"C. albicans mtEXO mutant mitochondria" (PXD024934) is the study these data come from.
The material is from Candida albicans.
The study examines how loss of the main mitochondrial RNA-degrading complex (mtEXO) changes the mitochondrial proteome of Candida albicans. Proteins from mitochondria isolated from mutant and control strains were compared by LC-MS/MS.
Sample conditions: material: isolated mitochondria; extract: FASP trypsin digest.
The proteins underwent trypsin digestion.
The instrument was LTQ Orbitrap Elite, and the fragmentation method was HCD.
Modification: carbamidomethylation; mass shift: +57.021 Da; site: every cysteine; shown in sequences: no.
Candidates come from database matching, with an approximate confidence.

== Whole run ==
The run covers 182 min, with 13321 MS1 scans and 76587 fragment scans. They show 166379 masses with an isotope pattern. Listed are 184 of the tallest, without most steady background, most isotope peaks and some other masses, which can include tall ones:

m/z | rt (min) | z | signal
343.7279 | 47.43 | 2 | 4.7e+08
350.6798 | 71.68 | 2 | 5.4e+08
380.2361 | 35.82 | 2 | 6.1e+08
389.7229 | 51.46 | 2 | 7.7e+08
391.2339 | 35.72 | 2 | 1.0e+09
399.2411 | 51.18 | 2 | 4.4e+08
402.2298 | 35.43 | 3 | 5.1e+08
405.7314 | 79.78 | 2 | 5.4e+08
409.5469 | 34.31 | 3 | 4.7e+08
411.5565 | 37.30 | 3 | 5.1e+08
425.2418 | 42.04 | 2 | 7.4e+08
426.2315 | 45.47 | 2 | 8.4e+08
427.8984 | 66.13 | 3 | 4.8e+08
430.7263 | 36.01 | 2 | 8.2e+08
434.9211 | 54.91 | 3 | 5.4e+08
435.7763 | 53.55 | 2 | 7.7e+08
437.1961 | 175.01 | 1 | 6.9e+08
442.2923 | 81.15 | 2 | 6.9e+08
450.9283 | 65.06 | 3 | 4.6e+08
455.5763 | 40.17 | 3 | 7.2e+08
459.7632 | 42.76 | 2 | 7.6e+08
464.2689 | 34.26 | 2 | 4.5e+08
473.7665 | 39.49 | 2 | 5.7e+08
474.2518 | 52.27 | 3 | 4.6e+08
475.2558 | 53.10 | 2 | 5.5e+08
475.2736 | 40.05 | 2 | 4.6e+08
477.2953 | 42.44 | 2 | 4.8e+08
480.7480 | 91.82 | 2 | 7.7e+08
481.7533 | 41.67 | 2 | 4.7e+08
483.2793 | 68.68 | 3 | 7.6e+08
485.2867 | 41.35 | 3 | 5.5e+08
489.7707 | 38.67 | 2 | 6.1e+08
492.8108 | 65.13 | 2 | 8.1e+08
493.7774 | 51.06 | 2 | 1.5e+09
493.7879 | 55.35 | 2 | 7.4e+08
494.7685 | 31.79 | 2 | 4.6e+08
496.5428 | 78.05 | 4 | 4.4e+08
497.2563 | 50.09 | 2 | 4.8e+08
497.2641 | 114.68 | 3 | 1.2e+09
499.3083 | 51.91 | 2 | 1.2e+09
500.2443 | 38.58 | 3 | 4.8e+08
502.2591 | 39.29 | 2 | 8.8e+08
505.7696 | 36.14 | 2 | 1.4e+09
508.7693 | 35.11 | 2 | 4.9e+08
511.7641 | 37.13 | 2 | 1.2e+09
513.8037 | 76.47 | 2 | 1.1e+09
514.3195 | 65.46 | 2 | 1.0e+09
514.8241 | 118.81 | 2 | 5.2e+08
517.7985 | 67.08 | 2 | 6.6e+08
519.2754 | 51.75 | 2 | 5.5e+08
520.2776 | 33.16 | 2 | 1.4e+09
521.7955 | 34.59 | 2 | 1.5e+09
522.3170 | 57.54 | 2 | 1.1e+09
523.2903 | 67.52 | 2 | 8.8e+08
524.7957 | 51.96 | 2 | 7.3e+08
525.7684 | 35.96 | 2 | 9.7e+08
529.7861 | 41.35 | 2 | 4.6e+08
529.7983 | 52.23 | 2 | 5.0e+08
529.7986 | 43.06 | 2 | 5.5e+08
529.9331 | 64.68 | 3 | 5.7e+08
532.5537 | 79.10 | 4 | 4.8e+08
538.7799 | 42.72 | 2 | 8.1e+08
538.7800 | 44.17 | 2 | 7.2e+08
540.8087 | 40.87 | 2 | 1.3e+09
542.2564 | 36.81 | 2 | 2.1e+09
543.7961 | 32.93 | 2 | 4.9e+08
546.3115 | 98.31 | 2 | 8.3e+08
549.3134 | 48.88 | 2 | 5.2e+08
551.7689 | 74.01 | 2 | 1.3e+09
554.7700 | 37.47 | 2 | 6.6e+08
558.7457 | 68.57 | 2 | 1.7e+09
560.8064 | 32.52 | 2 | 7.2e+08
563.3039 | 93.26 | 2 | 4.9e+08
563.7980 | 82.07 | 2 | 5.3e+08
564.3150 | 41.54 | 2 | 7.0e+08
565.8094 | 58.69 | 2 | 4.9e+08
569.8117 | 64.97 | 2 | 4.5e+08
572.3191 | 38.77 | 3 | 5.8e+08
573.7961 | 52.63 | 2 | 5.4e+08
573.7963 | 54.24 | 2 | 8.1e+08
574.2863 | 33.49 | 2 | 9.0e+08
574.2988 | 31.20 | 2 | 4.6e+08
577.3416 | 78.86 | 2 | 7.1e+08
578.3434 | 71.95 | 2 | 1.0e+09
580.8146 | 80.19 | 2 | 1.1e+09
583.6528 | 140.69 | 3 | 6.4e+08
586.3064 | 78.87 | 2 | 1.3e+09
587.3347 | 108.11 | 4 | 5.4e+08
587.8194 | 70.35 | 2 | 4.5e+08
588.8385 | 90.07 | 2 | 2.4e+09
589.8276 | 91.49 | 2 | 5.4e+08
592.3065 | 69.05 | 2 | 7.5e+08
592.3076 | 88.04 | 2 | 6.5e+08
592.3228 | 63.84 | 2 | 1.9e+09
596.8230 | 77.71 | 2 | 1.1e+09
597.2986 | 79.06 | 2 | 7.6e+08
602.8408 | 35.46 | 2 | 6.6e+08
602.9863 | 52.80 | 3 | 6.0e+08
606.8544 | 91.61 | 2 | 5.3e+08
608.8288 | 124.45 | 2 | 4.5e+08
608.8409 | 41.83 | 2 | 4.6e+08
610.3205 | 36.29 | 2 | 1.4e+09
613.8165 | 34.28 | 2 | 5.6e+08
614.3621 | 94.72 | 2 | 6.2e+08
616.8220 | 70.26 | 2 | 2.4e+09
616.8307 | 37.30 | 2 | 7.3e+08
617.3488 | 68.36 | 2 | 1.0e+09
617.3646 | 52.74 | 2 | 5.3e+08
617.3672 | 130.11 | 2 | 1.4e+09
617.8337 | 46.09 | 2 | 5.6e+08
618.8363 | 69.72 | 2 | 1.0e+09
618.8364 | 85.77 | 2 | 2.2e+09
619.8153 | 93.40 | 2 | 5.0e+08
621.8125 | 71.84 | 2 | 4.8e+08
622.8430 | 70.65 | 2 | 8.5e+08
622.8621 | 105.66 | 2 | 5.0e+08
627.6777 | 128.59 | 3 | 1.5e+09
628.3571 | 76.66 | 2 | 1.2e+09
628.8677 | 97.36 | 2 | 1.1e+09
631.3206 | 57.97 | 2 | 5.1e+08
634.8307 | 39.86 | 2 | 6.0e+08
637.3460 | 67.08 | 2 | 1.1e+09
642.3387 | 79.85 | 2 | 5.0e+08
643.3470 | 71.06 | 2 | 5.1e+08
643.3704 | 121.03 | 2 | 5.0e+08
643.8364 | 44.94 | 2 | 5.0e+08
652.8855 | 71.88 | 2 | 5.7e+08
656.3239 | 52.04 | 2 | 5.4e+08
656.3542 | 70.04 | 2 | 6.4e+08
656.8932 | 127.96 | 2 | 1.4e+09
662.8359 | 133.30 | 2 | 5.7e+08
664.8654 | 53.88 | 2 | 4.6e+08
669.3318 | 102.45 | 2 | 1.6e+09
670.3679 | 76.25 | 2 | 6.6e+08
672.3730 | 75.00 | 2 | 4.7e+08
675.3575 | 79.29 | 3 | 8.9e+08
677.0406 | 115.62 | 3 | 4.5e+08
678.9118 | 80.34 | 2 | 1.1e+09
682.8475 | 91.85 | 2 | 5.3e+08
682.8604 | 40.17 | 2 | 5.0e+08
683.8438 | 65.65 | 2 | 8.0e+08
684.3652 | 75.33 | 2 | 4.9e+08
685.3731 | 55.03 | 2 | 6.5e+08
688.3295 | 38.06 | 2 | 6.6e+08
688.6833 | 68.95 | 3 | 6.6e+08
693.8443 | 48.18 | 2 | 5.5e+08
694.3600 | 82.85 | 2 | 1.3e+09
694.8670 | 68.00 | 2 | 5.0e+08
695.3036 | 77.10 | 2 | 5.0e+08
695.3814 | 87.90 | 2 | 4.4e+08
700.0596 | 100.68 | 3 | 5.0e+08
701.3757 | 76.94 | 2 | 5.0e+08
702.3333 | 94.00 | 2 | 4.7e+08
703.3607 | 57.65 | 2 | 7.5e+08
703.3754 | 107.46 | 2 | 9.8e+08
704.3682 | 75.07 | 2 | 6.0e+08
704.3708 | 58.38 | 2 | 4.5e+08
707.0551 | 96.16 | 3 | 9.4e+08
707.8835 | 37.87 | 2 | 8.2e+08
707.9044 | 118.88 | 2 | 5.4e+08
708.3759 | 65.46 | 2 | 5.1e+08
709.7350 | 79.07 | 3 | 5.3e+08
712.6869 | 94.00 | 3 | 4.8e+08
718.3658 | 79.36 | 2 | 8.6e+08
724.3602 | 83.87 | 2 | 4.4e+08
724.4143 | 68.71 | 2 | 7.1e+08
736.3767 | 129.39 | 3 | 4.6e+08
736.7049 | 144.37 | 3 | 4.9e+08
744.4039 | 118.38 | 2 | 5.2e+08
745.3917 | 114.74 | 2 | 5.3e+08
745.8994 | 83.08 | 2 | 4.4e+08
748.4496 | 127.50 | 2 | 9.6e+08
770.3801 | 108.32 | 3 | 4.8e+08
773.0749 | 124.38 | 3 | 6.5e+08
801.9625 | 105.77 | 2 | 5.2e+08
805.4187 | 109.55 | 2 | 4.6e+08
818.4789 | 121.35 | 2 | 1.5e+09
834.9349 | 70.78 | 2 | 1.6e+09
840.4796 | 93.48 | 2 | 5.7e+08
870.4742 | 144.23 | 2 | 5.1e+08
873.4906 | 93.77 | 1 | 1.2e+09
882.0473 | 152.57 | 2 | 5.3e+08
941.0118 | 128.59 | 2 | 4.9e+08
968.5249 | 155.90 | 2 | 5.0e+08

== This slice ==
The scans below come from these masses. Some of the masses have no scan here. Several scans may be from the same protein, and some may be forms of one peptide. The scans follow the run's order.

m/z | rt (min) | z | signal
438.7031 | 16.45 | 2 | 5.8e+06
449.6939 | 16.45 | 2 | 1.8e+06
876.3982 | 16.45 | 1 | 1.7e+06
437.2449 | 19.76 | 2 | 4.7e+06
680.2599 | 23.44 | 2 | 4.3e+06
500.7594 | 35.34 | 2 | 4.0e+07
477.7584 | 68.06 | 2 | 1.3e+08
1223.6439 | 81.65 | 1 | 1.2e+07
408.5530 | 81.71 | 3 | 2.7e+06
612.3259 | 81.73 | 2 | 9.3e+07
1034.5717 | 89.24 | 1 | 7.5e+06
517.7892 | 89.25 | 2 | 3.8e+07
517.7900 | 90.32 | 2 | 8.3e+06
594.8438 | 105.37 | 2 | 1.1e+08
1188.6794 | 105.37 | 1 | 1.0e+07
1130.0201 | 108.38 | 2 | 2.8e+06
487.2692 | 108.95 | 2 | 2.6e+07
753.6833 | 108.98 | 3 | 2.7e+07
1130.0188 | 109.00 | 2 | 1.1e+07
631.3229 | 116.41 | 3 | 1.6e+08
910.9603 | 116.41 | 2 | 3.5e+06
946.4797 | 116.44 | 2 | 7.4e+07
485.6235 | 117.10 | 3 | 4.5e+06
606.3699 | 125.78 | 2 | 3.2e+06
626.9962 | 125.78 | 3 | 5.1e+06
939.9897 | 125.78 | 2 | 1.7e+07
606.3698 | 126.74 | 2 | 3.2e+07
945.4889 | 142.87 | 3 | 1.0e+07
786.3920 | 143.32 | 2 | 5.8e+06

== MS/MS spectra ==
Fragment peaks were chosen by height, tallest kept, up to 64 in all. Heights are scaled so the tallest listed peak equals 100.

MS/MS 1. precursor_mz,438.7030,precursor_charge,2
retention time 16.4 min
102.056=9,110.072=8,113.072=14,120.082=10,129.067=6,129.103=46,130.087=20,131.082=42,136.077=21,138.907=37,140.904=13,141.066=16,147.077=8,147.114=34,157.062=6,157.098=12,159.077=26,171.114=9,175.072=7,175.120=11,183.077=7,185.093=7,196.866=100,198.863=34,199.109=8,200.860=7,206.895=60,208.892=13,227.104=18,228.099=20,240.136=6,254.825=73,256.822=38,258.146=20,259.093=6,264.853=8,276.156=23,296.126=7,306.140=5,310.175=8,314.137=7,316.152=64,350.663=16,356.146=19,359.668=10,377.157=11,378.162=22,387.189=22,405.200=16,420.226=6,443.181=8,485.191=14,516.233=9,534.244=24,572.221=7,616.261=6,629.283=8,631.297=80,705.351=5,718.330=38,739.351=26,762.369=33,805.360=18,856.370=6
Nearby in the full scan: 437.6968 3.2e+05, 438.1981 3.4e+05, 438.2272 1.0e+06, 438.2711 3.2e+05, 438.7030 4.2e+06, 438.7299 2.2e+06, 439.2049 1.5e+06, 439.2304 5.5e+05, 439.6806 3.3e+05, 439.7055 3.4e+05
Assignment: ASSPEEEK 0.99
Peak identities: y5 631.297; y5^2 316.152; y1-H2O 129.103; a2 131.082; y6 718.330; y1 147.114; b2 159.077; y4 534.244; y2 276.156; y3-H2O 387.189; b3-H2O 228.099; y2-H2O 258.146; y1-NH3 130.087; int. PEE 356.146; y7 805.360; y3 405.200; y6-H2O^2 350.663; b2-H2O 141.066; int. PEEE 485.191; y6^2 359.668; y4-H2O 516.233; imm E 102.056; int. SPEE 443.181; int. SPE 314.137; int. SPE-H2O 296.126

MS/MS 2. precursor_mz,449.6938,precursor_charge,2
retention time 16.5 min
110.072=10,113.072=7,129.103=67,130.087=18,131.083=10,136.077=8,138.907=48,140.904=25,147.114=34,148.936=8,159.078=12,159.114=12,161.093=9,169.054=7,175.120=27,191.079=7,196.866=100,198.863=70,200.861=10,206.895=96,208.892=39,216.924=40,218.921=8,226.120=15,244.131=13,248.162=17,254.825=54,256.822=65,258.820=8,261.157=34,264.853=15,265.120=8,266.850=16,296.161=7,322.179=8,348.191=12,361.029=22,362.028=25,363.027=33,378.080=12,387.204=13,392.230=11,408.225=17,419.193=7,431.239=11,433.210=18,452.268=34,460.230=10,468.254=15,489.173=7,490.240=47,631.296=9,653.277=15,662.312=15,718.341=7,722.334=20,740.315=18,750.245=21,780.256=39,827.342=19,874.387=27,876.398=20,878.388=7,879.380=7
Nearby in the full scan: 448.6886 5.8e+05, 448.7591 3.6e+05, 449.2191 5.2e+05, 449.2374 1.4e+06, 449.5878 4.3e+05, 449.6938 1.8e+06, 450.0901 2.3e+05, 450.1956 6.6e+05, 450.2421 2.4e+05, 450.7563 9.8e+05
Assignment: ASSPEEEK with a sodium ion in place of a proton (+21.982 Da); the site is not settled 0.40
Peak identities: y1-H2O 129.103; y1 147.114; y7 827.342; y1-NH3 130.087; y6 740.315; y5 653.277; b2 159.078; a2 131.083

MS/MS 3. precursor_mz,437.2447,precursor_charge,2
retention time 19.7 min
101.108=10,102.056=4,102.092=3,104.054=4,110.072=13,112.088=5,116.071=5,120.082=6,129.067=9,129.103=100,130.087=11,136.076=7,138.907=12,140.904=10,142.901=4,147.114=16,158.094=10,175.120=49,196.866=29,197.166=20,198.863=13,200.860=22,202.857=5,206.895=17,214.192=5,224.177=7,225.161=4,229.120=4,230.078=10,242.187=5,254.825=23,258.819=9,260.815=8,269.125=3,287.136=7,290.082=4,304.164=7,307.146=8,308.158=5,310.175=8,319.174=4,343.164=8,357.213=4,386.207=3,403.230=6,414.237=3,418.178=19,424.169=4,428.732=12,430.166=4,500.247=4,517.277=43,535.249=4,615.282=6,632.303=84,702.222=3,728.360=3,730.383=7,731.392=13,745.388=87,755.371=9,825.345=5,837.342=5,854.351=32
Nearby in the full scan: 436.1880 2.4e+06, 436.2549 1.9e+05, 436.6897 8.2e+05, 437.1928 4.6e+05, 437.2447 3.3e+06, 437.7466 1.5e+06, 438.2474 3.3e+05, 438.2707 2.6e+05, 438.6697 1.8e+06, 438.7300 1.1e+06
Assignment: KLDNVER 0.99
Peak identities: y6 745.388; y5 632.303; y1 175.120; y4 517.277; parent-NH3^2 428.732; a1 101.108; y1-NH3 158.094; int. DN 230.078; int. LDN 343.164; y2-NH3 287.136; b2-H2O 224.177; y2 304.164; y5-NH3 615.282; y3 403.230; a2 214.192; imm R-NH3 112.088; b2 242.187; y4-NH3 500.247; b2-NH3 225.161; b3 357.213; int. LD 229.120; imm E 102.056; y6-NH3 728.360; y3-NH3 386.207

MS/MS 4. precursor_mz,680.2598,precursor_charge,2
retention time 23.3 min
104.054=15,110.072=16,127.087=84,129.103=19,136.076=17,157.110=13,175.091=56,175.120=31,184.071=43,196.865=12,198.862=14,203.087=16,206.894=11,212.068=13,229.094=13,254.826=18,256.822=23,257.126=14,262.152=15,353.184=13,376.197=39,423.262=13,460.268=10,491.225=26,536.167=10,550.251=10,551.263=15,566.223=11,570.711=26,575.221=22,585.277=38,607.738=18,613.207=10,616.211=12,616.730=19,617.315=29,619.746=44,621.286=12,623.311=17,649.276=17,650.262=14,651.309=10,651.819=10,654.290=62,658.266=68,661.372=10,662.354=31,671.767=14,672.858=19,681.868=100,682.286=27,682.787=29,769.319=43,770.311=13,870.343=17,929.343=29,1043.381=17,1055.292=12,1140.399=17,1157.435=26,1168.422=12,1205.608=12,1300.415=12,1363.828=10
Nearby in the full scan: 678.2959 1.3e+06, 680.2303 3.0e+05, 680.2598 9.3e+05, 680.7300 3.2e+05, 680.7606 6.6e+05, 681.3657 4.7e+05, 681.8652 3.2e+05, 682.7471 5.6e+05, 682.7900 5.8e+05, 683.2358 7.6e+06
Assignment: AMNNCDYDNSR 0.99
Peak identities: y5 654.290; a2 175.091; y6 769.319; y3 376.197; y1 175.120; y7 929.343; y4 491.225; y9-NH3^2 570.711; y9 1157.435; y9-NH3 1140.399; y8 1043.381; imm Y 136.076; b2 203.087; y2 262.152; imm M 104.054; y1-H2O 157.110

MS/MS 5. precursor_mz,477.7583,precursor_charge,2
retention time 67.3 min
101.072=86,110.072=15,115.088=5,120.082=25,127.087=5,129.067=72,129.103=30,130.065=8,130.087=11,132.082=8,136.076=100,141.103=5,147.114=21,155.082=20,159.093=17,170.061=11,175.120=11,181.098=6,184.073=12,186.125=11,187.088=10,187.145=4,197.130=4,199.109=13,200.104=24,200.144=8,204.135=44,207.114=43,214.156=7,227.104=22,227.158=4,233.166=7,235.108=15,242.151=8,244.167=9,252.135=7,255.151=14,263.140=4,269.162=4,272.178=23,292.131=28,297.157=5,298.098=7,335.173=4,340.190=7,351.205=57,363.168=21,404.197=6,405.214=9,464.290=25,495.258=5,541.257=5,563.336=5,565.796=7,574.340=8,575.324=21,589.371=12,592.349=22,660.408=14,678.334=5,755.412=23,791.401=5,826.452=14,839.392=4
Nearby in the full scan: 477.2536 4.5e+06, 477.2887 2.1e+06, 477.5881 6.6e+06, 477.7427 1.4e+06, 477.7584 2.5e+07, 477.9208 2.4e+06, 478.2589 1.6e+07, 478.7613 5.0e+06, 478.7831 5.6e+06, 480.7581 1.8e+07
Assignment: GAAYQIFGK 0.99
Peak identities: imm Y 136.076; a2 101.072; b2 129.067; y3 351.205; y2 204.135; int. AY-CO 207.114; y1-H2O 129.103; int. YQ 292.131; y4 464.290; imm F 120.082; b3 200.104; y6 755.412; y5 592.349; b4 363.168; y5-NH3 575.324; y1 147.114; int. AY 235.108; y7 826.452; y1-NH3 130.087; y2-H2O 186.125; y7-NH3^2 405.214; int. QI 242.151; int. QI-CO 214.156; a4 335.173

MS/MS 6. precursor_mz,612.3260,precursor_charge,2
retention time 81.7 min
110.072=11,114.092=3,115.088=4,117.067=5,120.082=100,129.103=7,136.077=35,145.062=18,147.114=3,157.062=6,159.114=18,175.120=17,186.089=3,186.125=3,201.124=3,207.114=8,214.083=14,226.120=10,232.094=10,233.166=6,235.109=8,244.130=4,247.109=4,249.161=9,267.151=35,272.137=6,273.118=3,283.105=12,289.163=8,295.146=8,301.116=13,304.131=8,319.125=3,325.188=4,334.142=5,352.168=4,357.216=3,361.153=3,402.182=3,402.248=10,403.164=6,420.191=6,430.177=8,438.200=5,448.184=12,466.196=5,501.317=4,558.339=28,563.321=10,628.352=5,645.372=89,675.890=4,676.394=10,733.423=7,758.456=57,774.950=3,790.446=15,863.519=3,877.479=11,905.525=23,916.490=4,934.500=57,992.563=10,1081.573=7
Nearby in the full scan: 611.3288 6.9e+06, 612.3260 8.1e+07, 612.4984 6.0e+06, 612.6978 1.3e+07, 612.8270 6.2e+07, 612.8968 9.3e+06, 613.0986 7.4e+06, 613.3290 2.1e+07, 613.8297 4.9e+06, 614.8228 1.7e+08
Assignment: SGSSFISGVINR 0.99
Peak identities: imm F 120.082; y6 645.372; y7 758.456; y5 558.339; y8 905.525; b2 145.062; y1 175.120; b3-H2O 214.083; b4-H2O 301.116; b5-H2O 448.184; y3 402.248; y9 992.563; int. SGV-H2O 226.120; b3 232.094; int. SF-CO 207.114; int. SF 235.109; y2 289.163; y2-NH3 272.137; a2 117.067; b5 466.196; a5 438.200; int. SGV 244.130; y4 501.317; int. IS 201.124; int. ISGV 357.216; b4 319.125

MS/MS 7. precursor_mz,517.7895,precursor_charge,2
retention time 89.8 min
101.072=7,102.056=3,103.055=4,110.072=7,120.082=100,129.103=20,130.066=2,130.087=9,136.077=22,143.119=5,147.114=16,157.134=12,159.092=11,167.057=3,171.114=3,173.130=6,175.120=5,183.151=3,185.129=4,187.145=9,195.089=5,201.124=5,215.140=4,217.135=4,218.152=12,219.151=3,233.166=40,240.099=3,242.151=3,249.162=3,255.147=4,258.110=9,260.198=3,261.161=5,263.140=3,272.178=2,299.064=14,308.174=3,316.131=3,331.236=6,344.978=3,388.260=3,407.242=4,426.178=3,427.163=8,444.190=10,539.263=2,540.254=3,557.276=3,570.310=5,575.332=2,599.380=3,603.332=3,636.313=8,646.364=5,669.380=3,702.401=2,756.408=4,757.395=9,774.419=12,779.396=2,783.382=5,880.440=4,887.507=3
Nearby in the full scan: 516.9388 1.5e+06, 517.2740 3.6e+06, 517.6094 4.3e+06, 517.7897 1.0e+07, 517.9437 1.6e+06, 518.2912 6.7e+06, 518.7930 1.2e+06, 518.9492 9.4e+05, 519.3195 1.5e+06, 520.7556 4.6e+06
Assignment: FIQEWLAK 0.99
Peak identities: imm F 120.082; a2 233.166; y1-H2O 129.103; y1 147.114; int. LA-CO 157.134; y6 774.419; y2 218.152; imm W 159.092; int. QEW 444.190; y1-NH3 130.087; y6-NH3 757.395; int. QE 258.110; imm Q 101.072; y3 331.236; b2 261.161; y5 646.364; y2-NH3 201.124; y6-H2O 756.408; int. LA 185.129; int. IQEW 557.276; y7 887.507; int. QEW-H2O 426.178; int. QE-H2O 240.099; imm E 102.056; int. EW 316.131; int. IQ 242.151

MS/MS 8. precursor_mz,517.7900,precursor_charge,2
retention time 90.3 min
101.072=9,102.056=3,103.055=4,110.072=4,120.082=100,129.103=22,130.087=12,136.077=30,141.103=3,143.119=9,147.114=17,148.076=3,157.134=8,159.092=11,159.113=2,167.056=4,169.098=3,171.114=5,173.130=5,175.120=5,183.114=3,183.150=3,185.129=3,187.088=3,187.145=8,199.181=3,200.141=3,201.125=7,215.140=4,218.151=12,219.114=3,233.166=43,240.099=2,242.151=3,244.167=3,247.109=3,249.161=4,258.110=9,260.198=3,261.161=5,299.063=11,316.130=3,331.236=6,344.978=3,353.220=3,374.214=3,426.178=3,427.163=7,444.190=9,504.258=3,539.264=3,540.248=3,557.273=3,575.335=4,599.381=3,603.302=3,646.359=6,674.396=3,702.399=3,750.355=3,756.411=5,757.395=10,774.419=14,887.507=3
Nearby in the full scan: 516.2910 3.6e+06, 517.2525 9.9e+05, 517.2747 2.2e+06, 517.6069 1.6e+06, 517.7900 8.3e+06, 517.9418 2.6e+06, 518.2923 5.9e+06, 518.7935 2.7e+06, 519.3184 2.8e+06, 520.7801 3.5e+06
Same precursor as scan 7. Recurring here: that scan's b2, y1, y2, y3, y5, y6 and y7.
Assignment: FIQEWLAK 0.99
Peak identities: imm F 120.082; a2 233.166; y1-H2O 129.103; y1 147.114; y6 774.419; y2 218.151; y1-NH3 130.087; imm W 159.092; y6-NH3 757.395; int. QE 258.110; int. QEW 444.190; imm Q 101.072; int. LA-CO 157.134; y2-NH3 201.125; y3 331.236; y5 646.359; b2 261.161; y6-H2O 756.411; int. QEW-H2O 426.178; int. IQ 242.151; int. IQEW 557.273; int. EW 316.130; imm E 102.056; y7 887.507; int. LA 185.129; y2-H2O 200.141; int. QE-H2O 240.099

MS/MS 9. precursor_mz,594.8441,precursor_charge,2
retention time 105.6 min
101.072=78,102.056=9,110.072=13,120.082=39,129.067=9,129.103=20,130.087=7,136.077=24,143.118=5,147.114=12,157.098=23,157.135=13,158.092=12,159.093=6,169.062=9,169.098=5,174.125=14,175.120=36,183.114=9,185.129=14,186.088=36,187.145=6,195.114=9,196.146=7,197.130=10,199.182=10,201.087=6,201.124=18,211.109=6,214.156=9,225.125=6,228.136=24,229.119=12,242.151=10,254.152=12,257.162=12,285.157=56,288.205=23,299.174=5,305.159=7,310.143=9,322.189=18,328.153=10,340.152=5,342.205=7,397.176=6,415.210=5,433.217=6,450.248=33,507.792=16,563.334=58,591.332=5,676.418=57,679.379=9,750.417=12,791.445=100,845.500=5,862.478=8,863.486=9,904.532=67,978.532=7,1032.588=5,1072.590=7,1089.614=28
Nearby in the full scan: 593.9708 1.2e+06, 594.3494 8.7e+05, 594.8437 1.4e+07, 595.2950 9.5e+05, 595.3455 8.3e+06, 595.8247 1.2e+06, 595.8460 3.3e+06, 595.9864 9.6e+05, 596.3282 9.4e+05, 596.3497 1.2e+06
Assignment: VGQLDIIQFR 0.99
Peak identities: y6 791.445; imm Q 101.072; y7 904.532; y4 563.334; y5 676.418; b3 285.157; imm F 120.082; y1 175.120; int. GQ 186.088; y3 450.248; y9 1089.614; b2 157.098; a2 129.103; y2 322.189; int. LD-CO 201.124; y8-H2O^2 507.792; int. LD 229.119; y1-NH3 158.092; a3 257.162; int. QL 242.151; int. QL-CO 214.156; y9-NH3 1072.590; int. LDI 342.205; y2-NH3 305.159; y3-NH3 433.217; int. GQL 299.174; y8 1032.588

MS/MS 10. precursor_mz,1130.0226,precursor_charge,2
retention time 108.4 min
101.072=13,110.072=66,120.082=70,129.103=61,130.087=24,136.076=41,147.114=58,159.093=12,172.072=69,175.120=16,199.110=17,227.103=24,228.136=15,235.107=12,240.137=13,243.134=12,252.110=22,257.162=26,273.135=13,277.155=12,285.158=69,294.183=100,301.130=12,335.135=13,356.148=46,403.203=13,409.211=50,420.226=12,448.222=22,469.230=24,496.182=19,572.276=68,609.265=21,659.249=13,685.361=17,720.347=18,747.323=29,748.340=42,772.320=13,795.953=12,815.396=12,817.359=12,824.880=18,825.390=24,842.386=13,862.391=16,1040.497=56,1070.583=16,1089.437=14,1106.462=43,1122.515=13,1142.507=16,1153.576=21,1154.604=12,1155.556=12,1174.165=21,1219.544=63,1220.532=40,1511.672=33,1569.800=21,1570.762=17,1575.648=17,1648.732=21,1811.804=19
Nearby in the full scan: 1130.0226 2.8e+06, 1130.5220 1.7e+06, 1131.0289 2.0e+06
Assignment: GNLYYHNEDLPEEIYDFK 0.99
Peak identities: y2 294.183; imm F 120.082; b2 172.072; b3 285.158; y4 572.276; imm H 110.072; b10 1219.544; y1-H2O 129.103; y1 147.114; y8 1040.497; y3 409.211; int. PEE 356.148; b9 1106.462; b6 748.340; imm Y 136.076; int. PEEIYD 747.323; a3 257.162; int. PE 227.103; int. LPEE 469.230; y1-NH3 130.087; b4 448.222; int. HN 252.110; y9 1153.576; y14 1811.804; int. HNED 496.182; y13^2 824.880; a6 720.347; int. PE-CO 199.110; y5 685.361; b7 862.391; int. NL 228.136; b9-NH3 1089.437; int. YH-CO 273.135; a4 420.226; y2-NH3 277.155; int. EI 243.134; int. YH 301.130

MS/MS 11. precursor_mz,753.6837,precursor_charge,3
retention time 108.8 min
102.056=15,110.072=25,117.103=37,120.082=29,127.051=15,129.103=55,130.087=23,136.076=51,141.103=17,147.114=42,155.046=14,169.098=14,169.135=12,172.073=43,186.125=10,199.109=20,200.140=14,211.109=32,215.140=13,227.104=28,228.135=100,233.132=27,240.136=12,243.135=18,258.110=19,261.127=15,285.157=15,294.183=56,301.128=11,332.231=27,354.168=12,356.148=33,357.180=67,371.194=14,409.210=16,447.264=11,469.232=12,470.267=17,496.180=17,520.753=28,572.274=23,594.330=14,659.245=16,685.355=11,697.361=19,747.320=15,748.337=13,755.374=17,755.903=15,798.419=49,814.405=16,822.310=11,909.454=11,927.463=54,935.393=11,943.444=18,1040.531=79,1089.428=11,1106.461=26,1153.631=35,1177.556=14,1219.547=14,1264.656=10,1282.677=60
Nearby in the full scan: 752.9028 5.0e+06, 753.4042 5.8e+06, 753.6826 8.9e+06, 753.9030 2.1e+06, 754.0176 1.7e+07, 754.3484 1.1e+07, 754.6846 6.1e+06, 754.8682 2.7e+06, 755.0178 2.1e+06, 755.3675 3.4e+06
The same neutral mass as scan 10, in a different charge state and at about the same time. Shared peaks include scan 10's b6, b9, b10, y1, y2, y3, y4 and y5.
Assignment: GNLYYHNEDLPEEIYDFK 0.99
Peak identities: y2 294.183; y1-H2O 129.103; imm Y 136.076; b2 172.073; y1 147.114; int. PEE 356.148; imm F 120.082; y8^2 520.753; b9 1106.461; imm H 110.072; y1-NH3 130.087; y4 572.274; y7 943.444; int. HNED 496.180; y6 814.405; y3 409.210; imm E 102.056; b3 285.157; int. PEEIYD 747.320; b10 1219.547; b2-NH3 155.046; b6 748.337; int. LPEE 469.232; y5 685.355; b9-NH3 1089.428

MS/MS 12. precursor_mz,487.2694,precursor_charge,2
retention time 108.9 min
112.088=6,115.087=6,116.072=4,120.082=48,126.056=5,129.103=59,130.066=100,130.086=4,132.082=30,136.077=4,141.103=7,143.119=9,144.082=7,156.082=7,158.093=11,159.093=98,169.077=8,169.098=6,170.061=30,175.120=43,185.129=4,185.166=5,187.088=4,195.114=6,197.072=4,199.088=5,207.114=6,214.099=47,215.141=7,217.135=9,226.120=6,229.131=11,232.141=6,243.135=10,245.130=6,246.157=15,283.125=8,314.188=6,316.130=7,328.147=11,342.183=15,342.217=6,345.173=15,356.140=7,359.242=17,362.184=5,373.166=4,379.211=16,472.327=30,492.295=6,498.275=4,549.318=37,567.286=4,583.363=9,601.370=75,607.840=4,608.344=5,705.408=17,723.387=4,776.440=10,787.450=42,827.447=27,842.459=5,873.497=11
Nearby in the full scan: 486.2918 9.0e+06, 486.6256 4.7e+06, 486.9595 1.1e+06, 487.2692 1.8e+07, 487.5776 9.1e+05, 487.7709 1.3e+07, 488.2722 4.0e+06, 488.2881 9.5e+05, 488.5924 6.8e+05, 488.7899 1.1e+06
Assignment: WWEIIAR 0.99
Peak identities: imm W 159.093; y5 601.370; y1 175.120; y6 787.450; y4 472.327; y3 359.242; y2 246.157; a2 345.173; y2-NH3 229.131; y1-NH3 158.093; y5-H2O 583.363; imm R-NH3 112.088; y3-NH3 342.217; b2 373.166

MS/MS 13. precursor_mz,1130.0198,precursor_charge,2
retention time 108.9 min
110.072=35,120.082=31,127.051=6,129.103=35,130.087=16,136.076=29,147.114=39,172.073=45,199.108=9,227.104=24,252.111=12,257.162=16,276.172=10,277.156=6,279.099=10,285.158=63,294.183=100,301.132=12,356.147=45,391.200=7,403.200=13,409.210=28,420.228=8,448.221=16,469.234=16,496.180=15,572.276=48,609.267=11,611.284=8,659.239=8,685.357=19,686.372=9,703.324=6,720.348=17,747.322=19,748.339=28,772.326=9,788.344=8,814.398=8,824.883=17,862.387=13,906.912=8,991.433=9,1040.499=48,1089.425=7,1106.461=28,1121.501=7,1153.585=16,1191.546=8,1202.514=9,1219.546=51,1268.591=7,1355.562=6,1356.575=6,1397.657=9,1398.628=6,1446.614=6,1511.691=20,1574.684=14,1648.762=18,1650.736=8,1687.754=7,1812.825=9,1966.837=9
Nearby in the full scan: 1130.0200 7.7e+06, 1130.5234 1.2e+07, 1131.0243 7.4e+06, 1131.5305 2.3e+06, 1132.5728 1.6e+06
Same neutral mass as scan 11, at another charge and at about the same time. The peaks in common include that scan's b9, b10, y1, y2, y3, y4, y5 and y6.
Assignment: GNLYYHNEDLPEEIYDFK 0.99
Peak identities: y2 294.183; b3 285.158; b10 1219.546; y4 572.276; y8 1040.499; b2 172.073; int. PEE 356.147; y1 147.114; imm H 110.072; y1-H2O 129.103; imm F 120.082; imm Y 136.076; b9 1106.461; b6 748.339; y3 409.210; int. PE 227.104; y12 1511.691; y5 685.357; int. PEEIYD 747.322; y13 1648.762; y13^2 824.883; a6 720.348; b4 448.221; a3 257.162; y1-NH3 130.087; int. LPEE 469.234; y9 1153.585; int. HNED 496.180; b13 1574.684; b7 862.387; int. HN 252.111; int. YH 301.132; int. YD 279.099; y2-H2O 276.172; y11 1397.657; int. PE-CO 199.108; b10-NH3 1202.514; b8 991.433; a10 1191.546; b5 611.284; a4 420.228; y6 814.398; b9-NH3 1089.425; y3-H2O 391.200; parent-NH3^2 1121.501; y2-NH3 277.156

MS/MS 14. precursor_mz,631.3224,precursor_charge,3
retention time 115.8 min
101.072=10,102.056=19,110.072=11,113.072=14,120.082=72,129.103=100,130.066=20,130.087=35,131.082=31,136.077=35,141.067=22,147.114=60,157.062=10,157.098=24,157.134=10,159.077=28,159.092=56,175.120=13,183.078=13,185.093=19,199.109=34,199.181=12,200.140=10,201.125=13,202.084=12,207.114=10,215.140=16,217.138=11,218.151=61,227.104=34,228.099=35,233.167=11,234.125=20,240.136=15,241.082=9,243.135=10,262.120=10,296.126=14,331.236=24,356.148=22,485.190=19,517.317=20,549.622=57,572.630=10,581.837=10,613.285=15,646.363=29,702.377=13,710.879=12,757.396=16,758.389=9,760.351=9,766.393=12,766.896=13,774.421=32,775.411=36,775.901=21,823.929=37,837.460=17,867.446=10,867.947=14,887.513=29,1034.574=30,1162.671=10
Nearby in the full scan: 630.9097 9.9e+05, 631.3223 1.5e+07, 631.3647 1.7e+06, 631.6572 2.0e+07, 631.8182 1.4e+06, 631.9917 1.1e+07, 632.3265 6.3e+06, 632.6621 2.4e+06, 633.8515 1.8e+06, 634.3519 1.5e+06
Against scan 8, this peptide measures about 857.38 Da heavier. Recurring here: that scan's y1, y2, y3, y5, y6 and y7.
Assignment: ASSPEEEKFIQEWLAK 0.99
Peak identities: y1-H2O 129.103; imm F 120.082; y2 218.151; y1 147.114; y13^3 549.622; imm W 159.092; y13^2 823.929; y12^2 775.411; b3-H2O 228.099; y1-NH3 130.087; int. PE-CO 199.109; int. PE 227.104; y6 774.421; a2 131.082; y8 1034.574; y7 887.513; y5 646.363; b2 159.077; int. SP-CO 157.098; y3 331.236; b2-H2O 141.067; int. PEE 356.148; y4 517.317; imm E 102.056; int. SP 185.093; int. PEEE 485.190; y6-NH3 757.396; int. PEEEK 613.285; y14^2 iso1 867.947; y12-NH3^2 766.896; y2-NH3 201.125; y12-H2O^2 766.393; y11^2 710.879; y9 1162.671; imm Q 101.072; y14^2 867.446; y9^2 581.837; y2-H2O 200.140; int. PEEEKF 760.351

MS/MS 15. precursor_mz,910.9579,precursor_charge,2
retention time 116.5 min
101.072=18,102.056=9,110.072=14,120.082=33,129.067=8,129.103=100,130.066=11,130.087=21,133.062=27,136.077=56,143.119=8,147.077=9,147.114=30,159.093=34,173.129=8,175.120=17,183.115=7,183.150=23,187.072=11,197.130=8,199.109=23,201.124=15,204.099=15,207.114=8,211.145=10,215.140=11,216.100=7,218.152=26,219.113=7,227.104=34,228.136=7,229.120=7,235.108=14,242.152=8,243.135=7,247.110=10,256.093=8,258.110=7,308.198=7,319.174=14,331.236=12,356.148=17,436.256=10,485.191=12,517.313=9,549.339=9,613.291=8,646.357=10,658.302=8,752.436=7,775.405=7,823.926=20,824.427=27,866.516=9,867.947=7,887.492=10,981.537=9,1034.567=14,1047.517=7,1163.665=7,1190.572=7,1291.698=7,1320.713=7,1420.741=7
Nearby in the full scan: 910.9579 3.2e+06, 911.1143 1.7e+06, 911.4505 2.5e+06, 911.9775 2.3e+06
Relative to scan 14, this peptide measures about 71.04 Da lighter. The two peak together, so the shorter may have broken off the longer in the ion source. The peaks in common include scan 14's y1, y2, y3, y4, y5, y8, y12^2 and y13^2.
Assignment: SSPEEEKFIQEWLAK 0.99
Peak identities: y1-H2O 129.103; imm W 159.093; imm F 120.082; y1 147.114; y13^2 iso1 824.427; y2 218.152; y1-NH3 130.087; y13^2 823.926; imm Q 101.072; int. PEE 356.148; y2-NH3 201.124; y8 1034.567; y3 331.236; int. PEEE 485.191; y7 887.492; y5 646.357; y4 517.313; imm E 102.056; a2 147.077; y11 1420.741; y12^2 775.405; b9 1047.517; y10 1291.698

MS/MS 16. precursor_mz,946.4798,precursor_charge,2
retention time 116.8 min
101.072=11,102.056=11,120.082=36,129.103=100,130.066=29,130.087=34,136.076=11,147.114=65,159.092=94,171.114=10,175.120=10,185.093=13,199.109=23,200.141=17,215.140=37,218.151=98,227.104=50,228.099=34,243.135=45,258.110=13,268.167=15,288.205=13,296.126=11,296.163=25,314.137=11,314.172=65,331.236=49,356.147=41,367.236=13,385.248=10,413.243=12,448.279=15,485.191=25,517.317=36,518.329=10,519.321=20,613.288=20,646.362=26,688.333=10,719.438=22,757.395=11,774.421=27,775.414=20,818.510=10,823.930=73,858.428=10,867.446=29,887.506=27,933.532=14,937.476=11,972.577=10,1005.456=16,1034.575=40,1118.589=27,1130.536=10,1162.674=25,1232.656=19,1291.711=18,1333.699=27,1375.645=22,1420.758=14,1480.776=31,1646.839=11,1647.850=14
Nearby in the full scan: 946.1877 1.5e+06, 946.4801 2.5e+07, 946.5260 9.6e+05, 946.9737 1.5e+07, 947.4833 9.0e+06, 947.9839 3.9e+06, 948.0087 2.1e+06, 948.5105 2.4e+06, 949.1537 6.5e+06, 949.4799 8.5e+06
The same neutral mass as scan 14, at another charge. Shared peaks include scan 14's y4, y5, y6, y7, y8, y9, y13^2 and y14^2.
Assignment: ASSPEEEKFIQEWLAK 0.99
Peak identities: y1-H2O 129.103; y2 218.151; imm W 159.092; y13^2 823.930; y1 147.114; int. PE 227.104; y3 331.236; int. PEE 356.147; y8 1034.575; y4 517.317; imm F 120.082; y1-NH3 130.087; b3-H2O 228.099; y14^2 867.446; y6 774.421; y7 887.506; y5 646.362; int. PEEE 485.191; y9 1162.674; int. PE-CO 199.109; b12 1375.645; int. PEEEK 613.288; y10 1291.711; y2-H2O 200.141; b9 1005.456; y13 iso1 1647.850; y11 1420.758; int. SP 185.093; int. QE 258.110; parent-H2O^2 937.476; y6-NH3 757.395; int. SPE 314.137; imm E 102.056; imm Q 101.072; y13 1646.839; int. SPE-H2O 296.126; b12^2 688.333
Looks chimeric with: ELAVFTNGQDVSLASTLK [z=2] - b2 243.135; b3 314.172; b4 413.243; y4 448.279; y7 719.438; y9 933.532; y12 1232.656; y13 1333.699; y14 1480.776

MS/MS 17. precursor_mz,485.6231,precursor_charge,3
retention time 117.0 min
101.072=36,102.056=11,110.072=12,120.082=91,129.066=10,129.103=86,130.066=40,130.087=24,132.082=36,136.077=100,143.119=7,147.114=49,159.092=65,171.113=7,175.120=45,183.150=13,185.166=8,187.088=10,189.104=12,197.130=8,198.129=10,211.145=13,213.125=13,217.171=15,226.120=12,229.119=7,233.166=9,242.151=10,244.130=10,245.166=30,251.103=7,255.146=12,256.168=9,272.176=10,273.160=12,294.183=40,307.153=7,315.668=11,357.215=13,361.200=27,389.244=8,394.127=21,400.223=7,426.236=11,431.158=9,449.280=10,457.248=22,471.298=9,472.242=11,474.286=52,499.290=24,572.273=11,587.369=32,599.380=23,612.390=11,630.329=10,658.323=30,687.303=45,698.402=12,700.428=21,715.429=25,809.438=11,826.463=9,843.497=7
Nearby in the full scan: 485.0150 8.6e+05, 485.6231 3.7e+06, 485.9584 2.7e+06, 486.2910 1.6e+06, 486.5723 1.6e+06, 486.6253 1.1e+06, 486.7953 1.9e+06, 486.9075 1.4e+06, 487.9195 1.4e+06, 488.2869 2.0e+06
Assignment: DKVGVLQQILWR 0.99
Peak identities: imm W 159.092; y3 474.286; y1 175.120; imm Q 101.072; y4 587.369; y2 361.200; y5 715.429; b5 499.290; y5-NH3 698.402; b2-H2O 226.120; b8-NH3^2 426.236; b2 244.130; y6-NH3 826.463; int. VGV 256.168; a5 471.298; b4 400.223
Looks chimeric with: KVEDWIDDYFK [z=3] - y1 147.114; y2 294.183; b3 357.215; y3 457.248; b4 472.242; y4 572.273; b5 658.323; y5 687.303

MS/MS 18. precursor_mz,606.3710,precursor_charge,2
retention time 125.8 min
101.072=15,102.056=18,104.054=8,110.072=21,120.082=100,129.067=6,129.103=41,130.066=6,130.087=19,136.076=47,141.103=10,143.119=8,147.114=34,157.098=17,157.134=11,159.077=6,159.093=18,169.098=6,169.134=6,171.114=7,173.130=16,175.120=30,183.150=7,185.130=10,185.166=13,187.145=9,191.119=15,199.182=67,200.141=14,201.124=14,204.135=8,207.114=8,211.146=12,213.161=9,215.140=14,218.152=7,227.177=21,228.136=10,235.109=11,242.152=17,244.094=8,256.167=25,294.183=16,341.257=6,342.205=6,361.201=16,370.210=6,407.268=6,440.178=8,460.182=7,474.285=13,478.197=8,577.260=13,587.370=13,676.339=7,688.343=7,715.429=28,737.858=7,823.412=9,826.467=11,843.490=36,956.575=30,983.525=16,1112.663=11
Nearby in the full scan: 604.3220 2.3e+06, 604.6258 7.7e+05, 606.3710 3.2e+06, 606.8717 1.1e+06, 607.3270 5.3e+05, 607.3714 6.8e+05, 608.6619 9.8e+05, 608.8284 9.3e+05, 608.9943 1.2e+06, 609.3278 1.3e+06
Compared with scan 17, this peptide measures about 243.12 Da lighter. The peaks in common include scan 17's y1, y2, y3, y4 and y5. Moved by the same mass: that scan's b4 to 157.098 (b2 here), b5 to 256.167 (b3 here).
Assignment: VGVLQQILWR 0.99
Peak identities: a2 129.103; y6 843.490; y1 175.120; y7 956.575; y5 715.429; b3 256.167; imm W 159.093; b2 157.098; y2 361.201; imm Q 101.072; y3 474.285; y4 587.370; y9 1112.663; y6-NH3 826.467; int. LQQ 370.210

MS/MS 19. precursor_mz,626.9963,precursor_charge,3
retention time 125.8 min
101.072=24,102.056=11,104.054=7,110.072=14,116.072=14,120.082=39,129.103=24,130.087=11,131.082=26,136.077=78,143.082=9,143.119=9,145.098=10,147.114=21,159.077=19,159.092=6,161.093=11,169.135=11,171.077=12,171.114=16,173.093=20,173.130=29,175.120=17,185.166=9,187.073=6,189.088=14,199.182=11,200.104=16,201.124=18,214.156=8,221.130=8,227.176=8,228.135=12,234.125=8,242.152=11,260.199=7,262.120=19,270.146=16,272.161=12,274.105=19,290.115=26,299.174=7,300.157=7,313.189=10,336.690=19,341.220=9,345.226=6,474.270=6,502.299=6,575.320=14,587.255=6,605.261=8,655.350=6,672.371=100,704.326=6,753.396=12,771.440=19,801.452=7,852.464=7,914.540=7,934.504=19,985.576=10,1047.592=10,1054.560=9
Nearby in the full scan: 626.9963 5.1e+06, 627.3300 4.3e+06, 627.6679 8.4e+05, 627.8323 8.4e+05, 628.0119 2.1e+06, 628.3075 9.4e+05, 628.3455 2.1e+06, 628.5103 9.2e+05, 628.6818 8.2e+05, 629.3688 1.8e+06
Assignment: SADMSLVQLYVPTEVAR 0.99
Peak identities: y6 672.371; imm Y 136.077; a2 131.082; imm Q 101.072; y6^2 336.690; b3 274.105; y7 771.440; y8 934.504; b2 159.077; y1 175.120; y5 575.320; imm E 102.056; y9 1047.592; int. LVQ 341.220; b6 605.261; int. EVA 300.157; imm M 104.054; b7 704.326; y4 474.270; y3 345.226; b6-H2O 587.255; y6-NH3 655.350

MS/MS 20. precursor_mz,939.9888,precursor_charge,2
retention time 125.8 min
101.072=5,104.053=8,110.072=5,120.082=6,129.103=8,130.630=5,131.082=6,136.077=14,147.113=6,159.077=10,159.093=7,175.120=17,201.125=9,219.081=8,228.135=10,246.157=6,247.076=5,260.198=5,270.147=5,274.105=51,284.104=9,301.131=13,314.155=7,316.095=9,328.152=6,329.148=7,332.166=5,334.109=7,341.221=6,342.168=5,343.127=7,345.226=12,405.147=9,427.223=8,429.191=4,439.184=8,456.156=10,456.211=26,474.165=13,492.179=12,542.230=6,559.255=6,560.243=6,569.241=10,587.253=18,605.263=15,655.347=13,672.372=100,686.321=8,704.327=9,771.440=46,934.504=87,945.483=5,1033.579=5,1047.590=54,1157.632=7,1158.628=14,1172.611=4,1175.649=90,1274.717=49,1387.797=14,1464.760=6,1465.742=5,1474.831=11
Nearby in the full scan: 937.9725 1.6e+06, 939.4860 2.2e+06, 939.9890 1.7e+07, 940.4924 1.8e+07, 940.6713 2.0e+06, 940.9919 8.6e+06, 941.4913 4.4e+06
Same neutral mass as scan 19, in a different charge state and at about the same time. The peaks in common include that scan's b6, b7, y1, y3, y6, y7, y8 and y9.
Assignment: SADMSLVQLYVPTEVAR 0.99
Peak identities: y6 672.372; y10 1175.649; y8 934.504; y9 1047.590; b3 274.105; y11 1274.717; y7 771.440; b6-H2O 587.253; y1 175.120; b6 605.263; y10-NH3 1158.628; imm Y 136.077; y12 1387.797; y6-NH3 655.347; b5-H2O 474.165; b5 492.179; y3 345.226; y13 1474.831; int. VQ 228.135; b2 159.077; int. SL 201.125; b7 704.327; b4 405.147; int. MS 219.081; b7-H2O 686.321; int. VPTE 427.223; imm M 104.053; int. DMS 334.109; int. MSL-H2O 314.155; y10-H2O 1157.632; a2 131.082; y2 246.157; int. PTE 328.152; int. LVQ 341.221; b9 945.483; int. MSL 332.166; imm Q 101.072; int. DM 247.076

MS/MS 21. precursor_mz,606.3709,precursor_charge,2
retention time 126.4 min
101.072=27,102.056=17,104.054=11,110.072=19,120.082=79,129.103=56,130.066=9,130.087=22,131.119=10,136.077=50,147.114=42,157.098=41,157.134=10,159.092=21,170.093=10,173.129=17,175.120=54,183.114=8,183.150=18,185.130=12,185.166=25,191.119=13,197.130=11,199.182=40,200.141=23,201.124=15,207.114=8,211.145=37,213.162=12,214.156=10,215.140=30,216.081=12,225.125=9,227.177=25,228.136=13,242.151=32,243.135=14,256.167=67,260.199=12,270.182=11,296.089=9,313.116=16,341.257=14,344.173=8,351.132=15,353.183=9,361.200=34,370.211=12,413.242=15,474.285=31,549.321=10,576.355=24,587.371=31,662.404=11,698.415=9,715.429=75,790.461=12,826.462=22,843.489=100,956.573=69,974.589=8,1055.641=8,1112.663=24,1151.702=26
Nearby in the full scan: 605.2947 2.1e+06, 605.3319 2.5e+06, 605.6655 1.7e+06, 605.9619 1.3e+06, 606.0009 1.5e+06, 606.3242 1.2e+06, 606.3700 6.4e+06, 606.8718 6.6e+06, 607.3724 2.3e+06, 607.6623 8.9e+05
Same precursor as scan 18. Shared peaks include scan 18's y1, y2, y3, y4, y5, y6, y7 and y9.
Assignment: VGVLQQILWR 0.99
Peak identities: y6 843.489; y5 715.429; y7 956.573; b3 256.167; a2 129.103; y1 175.120; b2 157.098; int. IL-CO 199.182; y2 361.200; int. LQ 242.151; y3 474.285; y4 587.371; imm Q 101.072; int. IL 227.177; int. VL-CO 185.166; y9 1112.663; y6-NH3 826.462; imm W 159.092; int. LQQ 370.211; int. VL 213.162; int. GVL 270.182; int. LQ-CO 214.156; y8 1055.641; y2-NH3 344.173

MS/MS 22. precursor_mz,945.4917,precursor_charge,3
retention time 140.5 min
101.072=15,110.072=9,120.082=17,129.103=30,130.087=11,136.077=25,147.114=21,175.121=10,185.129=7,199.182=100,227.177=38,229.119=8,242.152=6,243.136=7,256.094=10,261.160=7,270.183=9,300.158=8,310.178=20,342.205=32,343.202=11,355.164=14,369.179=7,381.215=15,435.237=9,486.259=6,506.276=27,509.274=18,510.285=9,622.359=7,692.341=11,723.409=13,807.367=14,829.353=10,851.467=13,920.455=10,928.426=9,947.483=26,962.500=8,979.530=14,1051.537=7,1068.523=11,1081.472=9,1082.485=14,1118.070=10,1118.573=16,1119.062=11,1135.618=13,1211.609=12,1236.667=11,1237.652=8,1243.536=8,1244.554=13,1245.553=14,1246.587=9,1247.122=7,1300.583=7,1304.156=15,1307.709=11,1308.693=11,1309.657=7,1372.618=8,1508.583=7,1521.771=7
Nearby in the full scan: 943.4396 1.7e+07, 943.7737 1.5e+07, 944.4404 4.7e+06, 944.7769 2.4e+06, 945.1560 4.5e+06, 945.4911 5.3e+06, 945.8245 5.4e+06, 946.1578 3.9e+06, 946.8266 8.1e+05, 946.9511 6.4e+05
Assignment: not identified
Some peaks fit a peptide that may have been co-isolated: LLDASVVGQEHYDVATGVQQTLQAYK [z=3] - y1 147.114; b2 227.177; y2 310.178; b3 342.205; y3 381.215; y4 509.274; y5 622.359; y7 851.467; y10 1135.618

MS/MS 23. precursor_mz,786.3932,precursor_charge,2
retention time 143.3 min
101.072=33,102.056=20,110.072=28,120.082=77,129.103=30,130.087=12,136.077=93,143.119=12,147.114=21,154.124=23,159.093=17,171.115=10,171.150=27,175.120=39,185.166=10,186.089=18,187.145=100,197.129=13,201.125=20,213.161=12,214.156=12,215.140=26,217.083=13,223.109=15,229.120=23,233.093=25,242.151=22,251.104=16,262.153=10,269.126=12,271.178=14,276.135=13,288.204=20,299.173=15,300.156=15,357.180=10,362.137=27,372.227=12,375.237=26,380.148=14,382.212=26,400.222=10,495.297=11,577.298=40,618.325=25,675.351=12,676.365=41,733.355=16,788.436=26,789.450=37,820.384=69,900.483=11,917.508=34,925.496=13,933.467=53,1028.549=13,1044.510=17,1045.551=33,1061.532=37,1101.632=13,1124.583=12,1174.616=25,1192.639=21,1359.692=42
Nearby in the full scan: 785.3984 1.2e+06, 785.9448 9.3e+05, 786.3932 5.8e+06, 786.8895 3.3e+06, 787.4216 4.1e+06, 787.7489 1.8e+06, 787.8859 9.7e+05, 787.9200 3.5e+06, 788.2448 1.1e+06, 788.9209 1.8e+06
Assignment: YSEFQQLVSDLSR 0.99
Peak identities: imm Y 136.077; imm F 120.082; y6 676.365; y5 577.298; y1 175.120; y7 789.450; y8 917.508; imm Q 101.072; b3-H2O 362.137; y3 375.237; y10-H2O 1174.616; b2-H2O 233.093; y10 1192.639; imm E 102.056; b2 251.104; a2 223.109; b3 380.148; y9-NH3 1028.549; y8-NH3 900.483; y2 262.153

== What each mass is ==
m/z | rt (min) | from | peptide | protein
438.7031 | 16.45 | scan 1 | ASSPEEEK | ATP19
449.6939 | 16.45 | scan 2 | ASSPEEEK + a sodium ion in place of a proton (+21.982 Da) (site open) (only a guess) | ATP19, if the peptide is right
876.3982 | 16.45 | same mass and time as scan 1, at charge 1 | ASSPEEEK | ATP19
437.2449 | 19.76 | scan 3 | KLDNVER | VPH1
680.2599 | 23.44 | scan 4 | AMNNCDYDNSR | VPH1
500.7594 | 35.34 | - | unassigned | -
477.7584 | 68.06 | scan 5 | GAAYQIFGK | ATP19
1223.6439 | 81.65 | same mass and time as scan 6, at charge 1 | SGSSFISGVINR | VPH1
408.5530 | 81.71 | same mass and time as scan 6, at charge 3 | SGSSFISGVINR | VPH1
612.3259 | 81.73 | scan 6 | SGSSFISGVINR | VPH1
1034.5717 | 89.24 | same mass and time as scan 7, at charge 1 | FIQEWLAK | ATP19
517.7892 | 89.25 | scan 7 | FIQEWLAK | ATP19
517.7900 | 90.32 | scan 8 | FIQEWLAK | ATP19
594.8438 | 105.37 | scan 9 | VGQLDIIQFR | VPH1
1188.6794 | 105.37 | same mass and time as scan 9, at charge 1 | VGQLDIIQFR | VPH1
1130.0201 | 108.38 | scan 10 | GNLYYHNEDLPEEIYDFK | VPH1
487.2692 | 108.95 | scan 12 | WWEIIAR | VPH1
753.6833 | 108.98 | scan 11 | GNLYYHNEDLPEEIYDFK | VPH1
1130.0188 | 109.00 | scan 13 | GNLYYHNEDLPEEIYDFK | VPH1
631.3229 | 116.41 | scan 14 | ASSPEEEKFIQEWLAK | ATP19
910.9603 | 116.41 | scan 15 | SSPEEEKFIQEWLAK | ATP19
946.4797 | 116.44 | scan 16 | ASSPEEEKFIQEWLAK | ATP19
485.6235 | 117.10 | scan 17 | DKVGVLQQILWR | VPH1
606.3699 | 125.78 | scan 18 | VGVLQQILWR | VPH1
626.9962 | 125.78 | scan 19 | SADMSLVQLYVPTEVAR | VPH1
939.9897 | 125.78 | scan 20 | SADMSLVQLYVPTEVAR | VPH1
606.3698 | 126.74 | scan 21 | VGVLQQILWR | VPH1
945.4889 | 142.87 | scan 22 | unassigned | -
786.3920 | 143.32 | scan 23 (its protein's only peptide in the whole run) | YSEFQQLVSDLSR | Vam7p (A0A1D8PPA3) (rests on one peptide)

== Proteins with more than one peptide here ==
- Scans 1, 5, 7, 8, 14, 15 and 16: 5 peptides of F1F0 ATP synthase subunit k (ATP19, A0A1D8PFD4). These scans cover residues 2-10 and 46-61 of its 67 residues. Scan 2 may belong here too.
- Scans 3, 4, 6, 9, 10, 11, 12, 13, 17, 18, 19, 20 and 21: 9 peptides of V-type proton ATPase subunit a (VPH1, Q59R99). These scans cover residues 11-27, 33-42, 61-67, 178-201, 205-222, 305-311 and 318-328 of its 821 residues.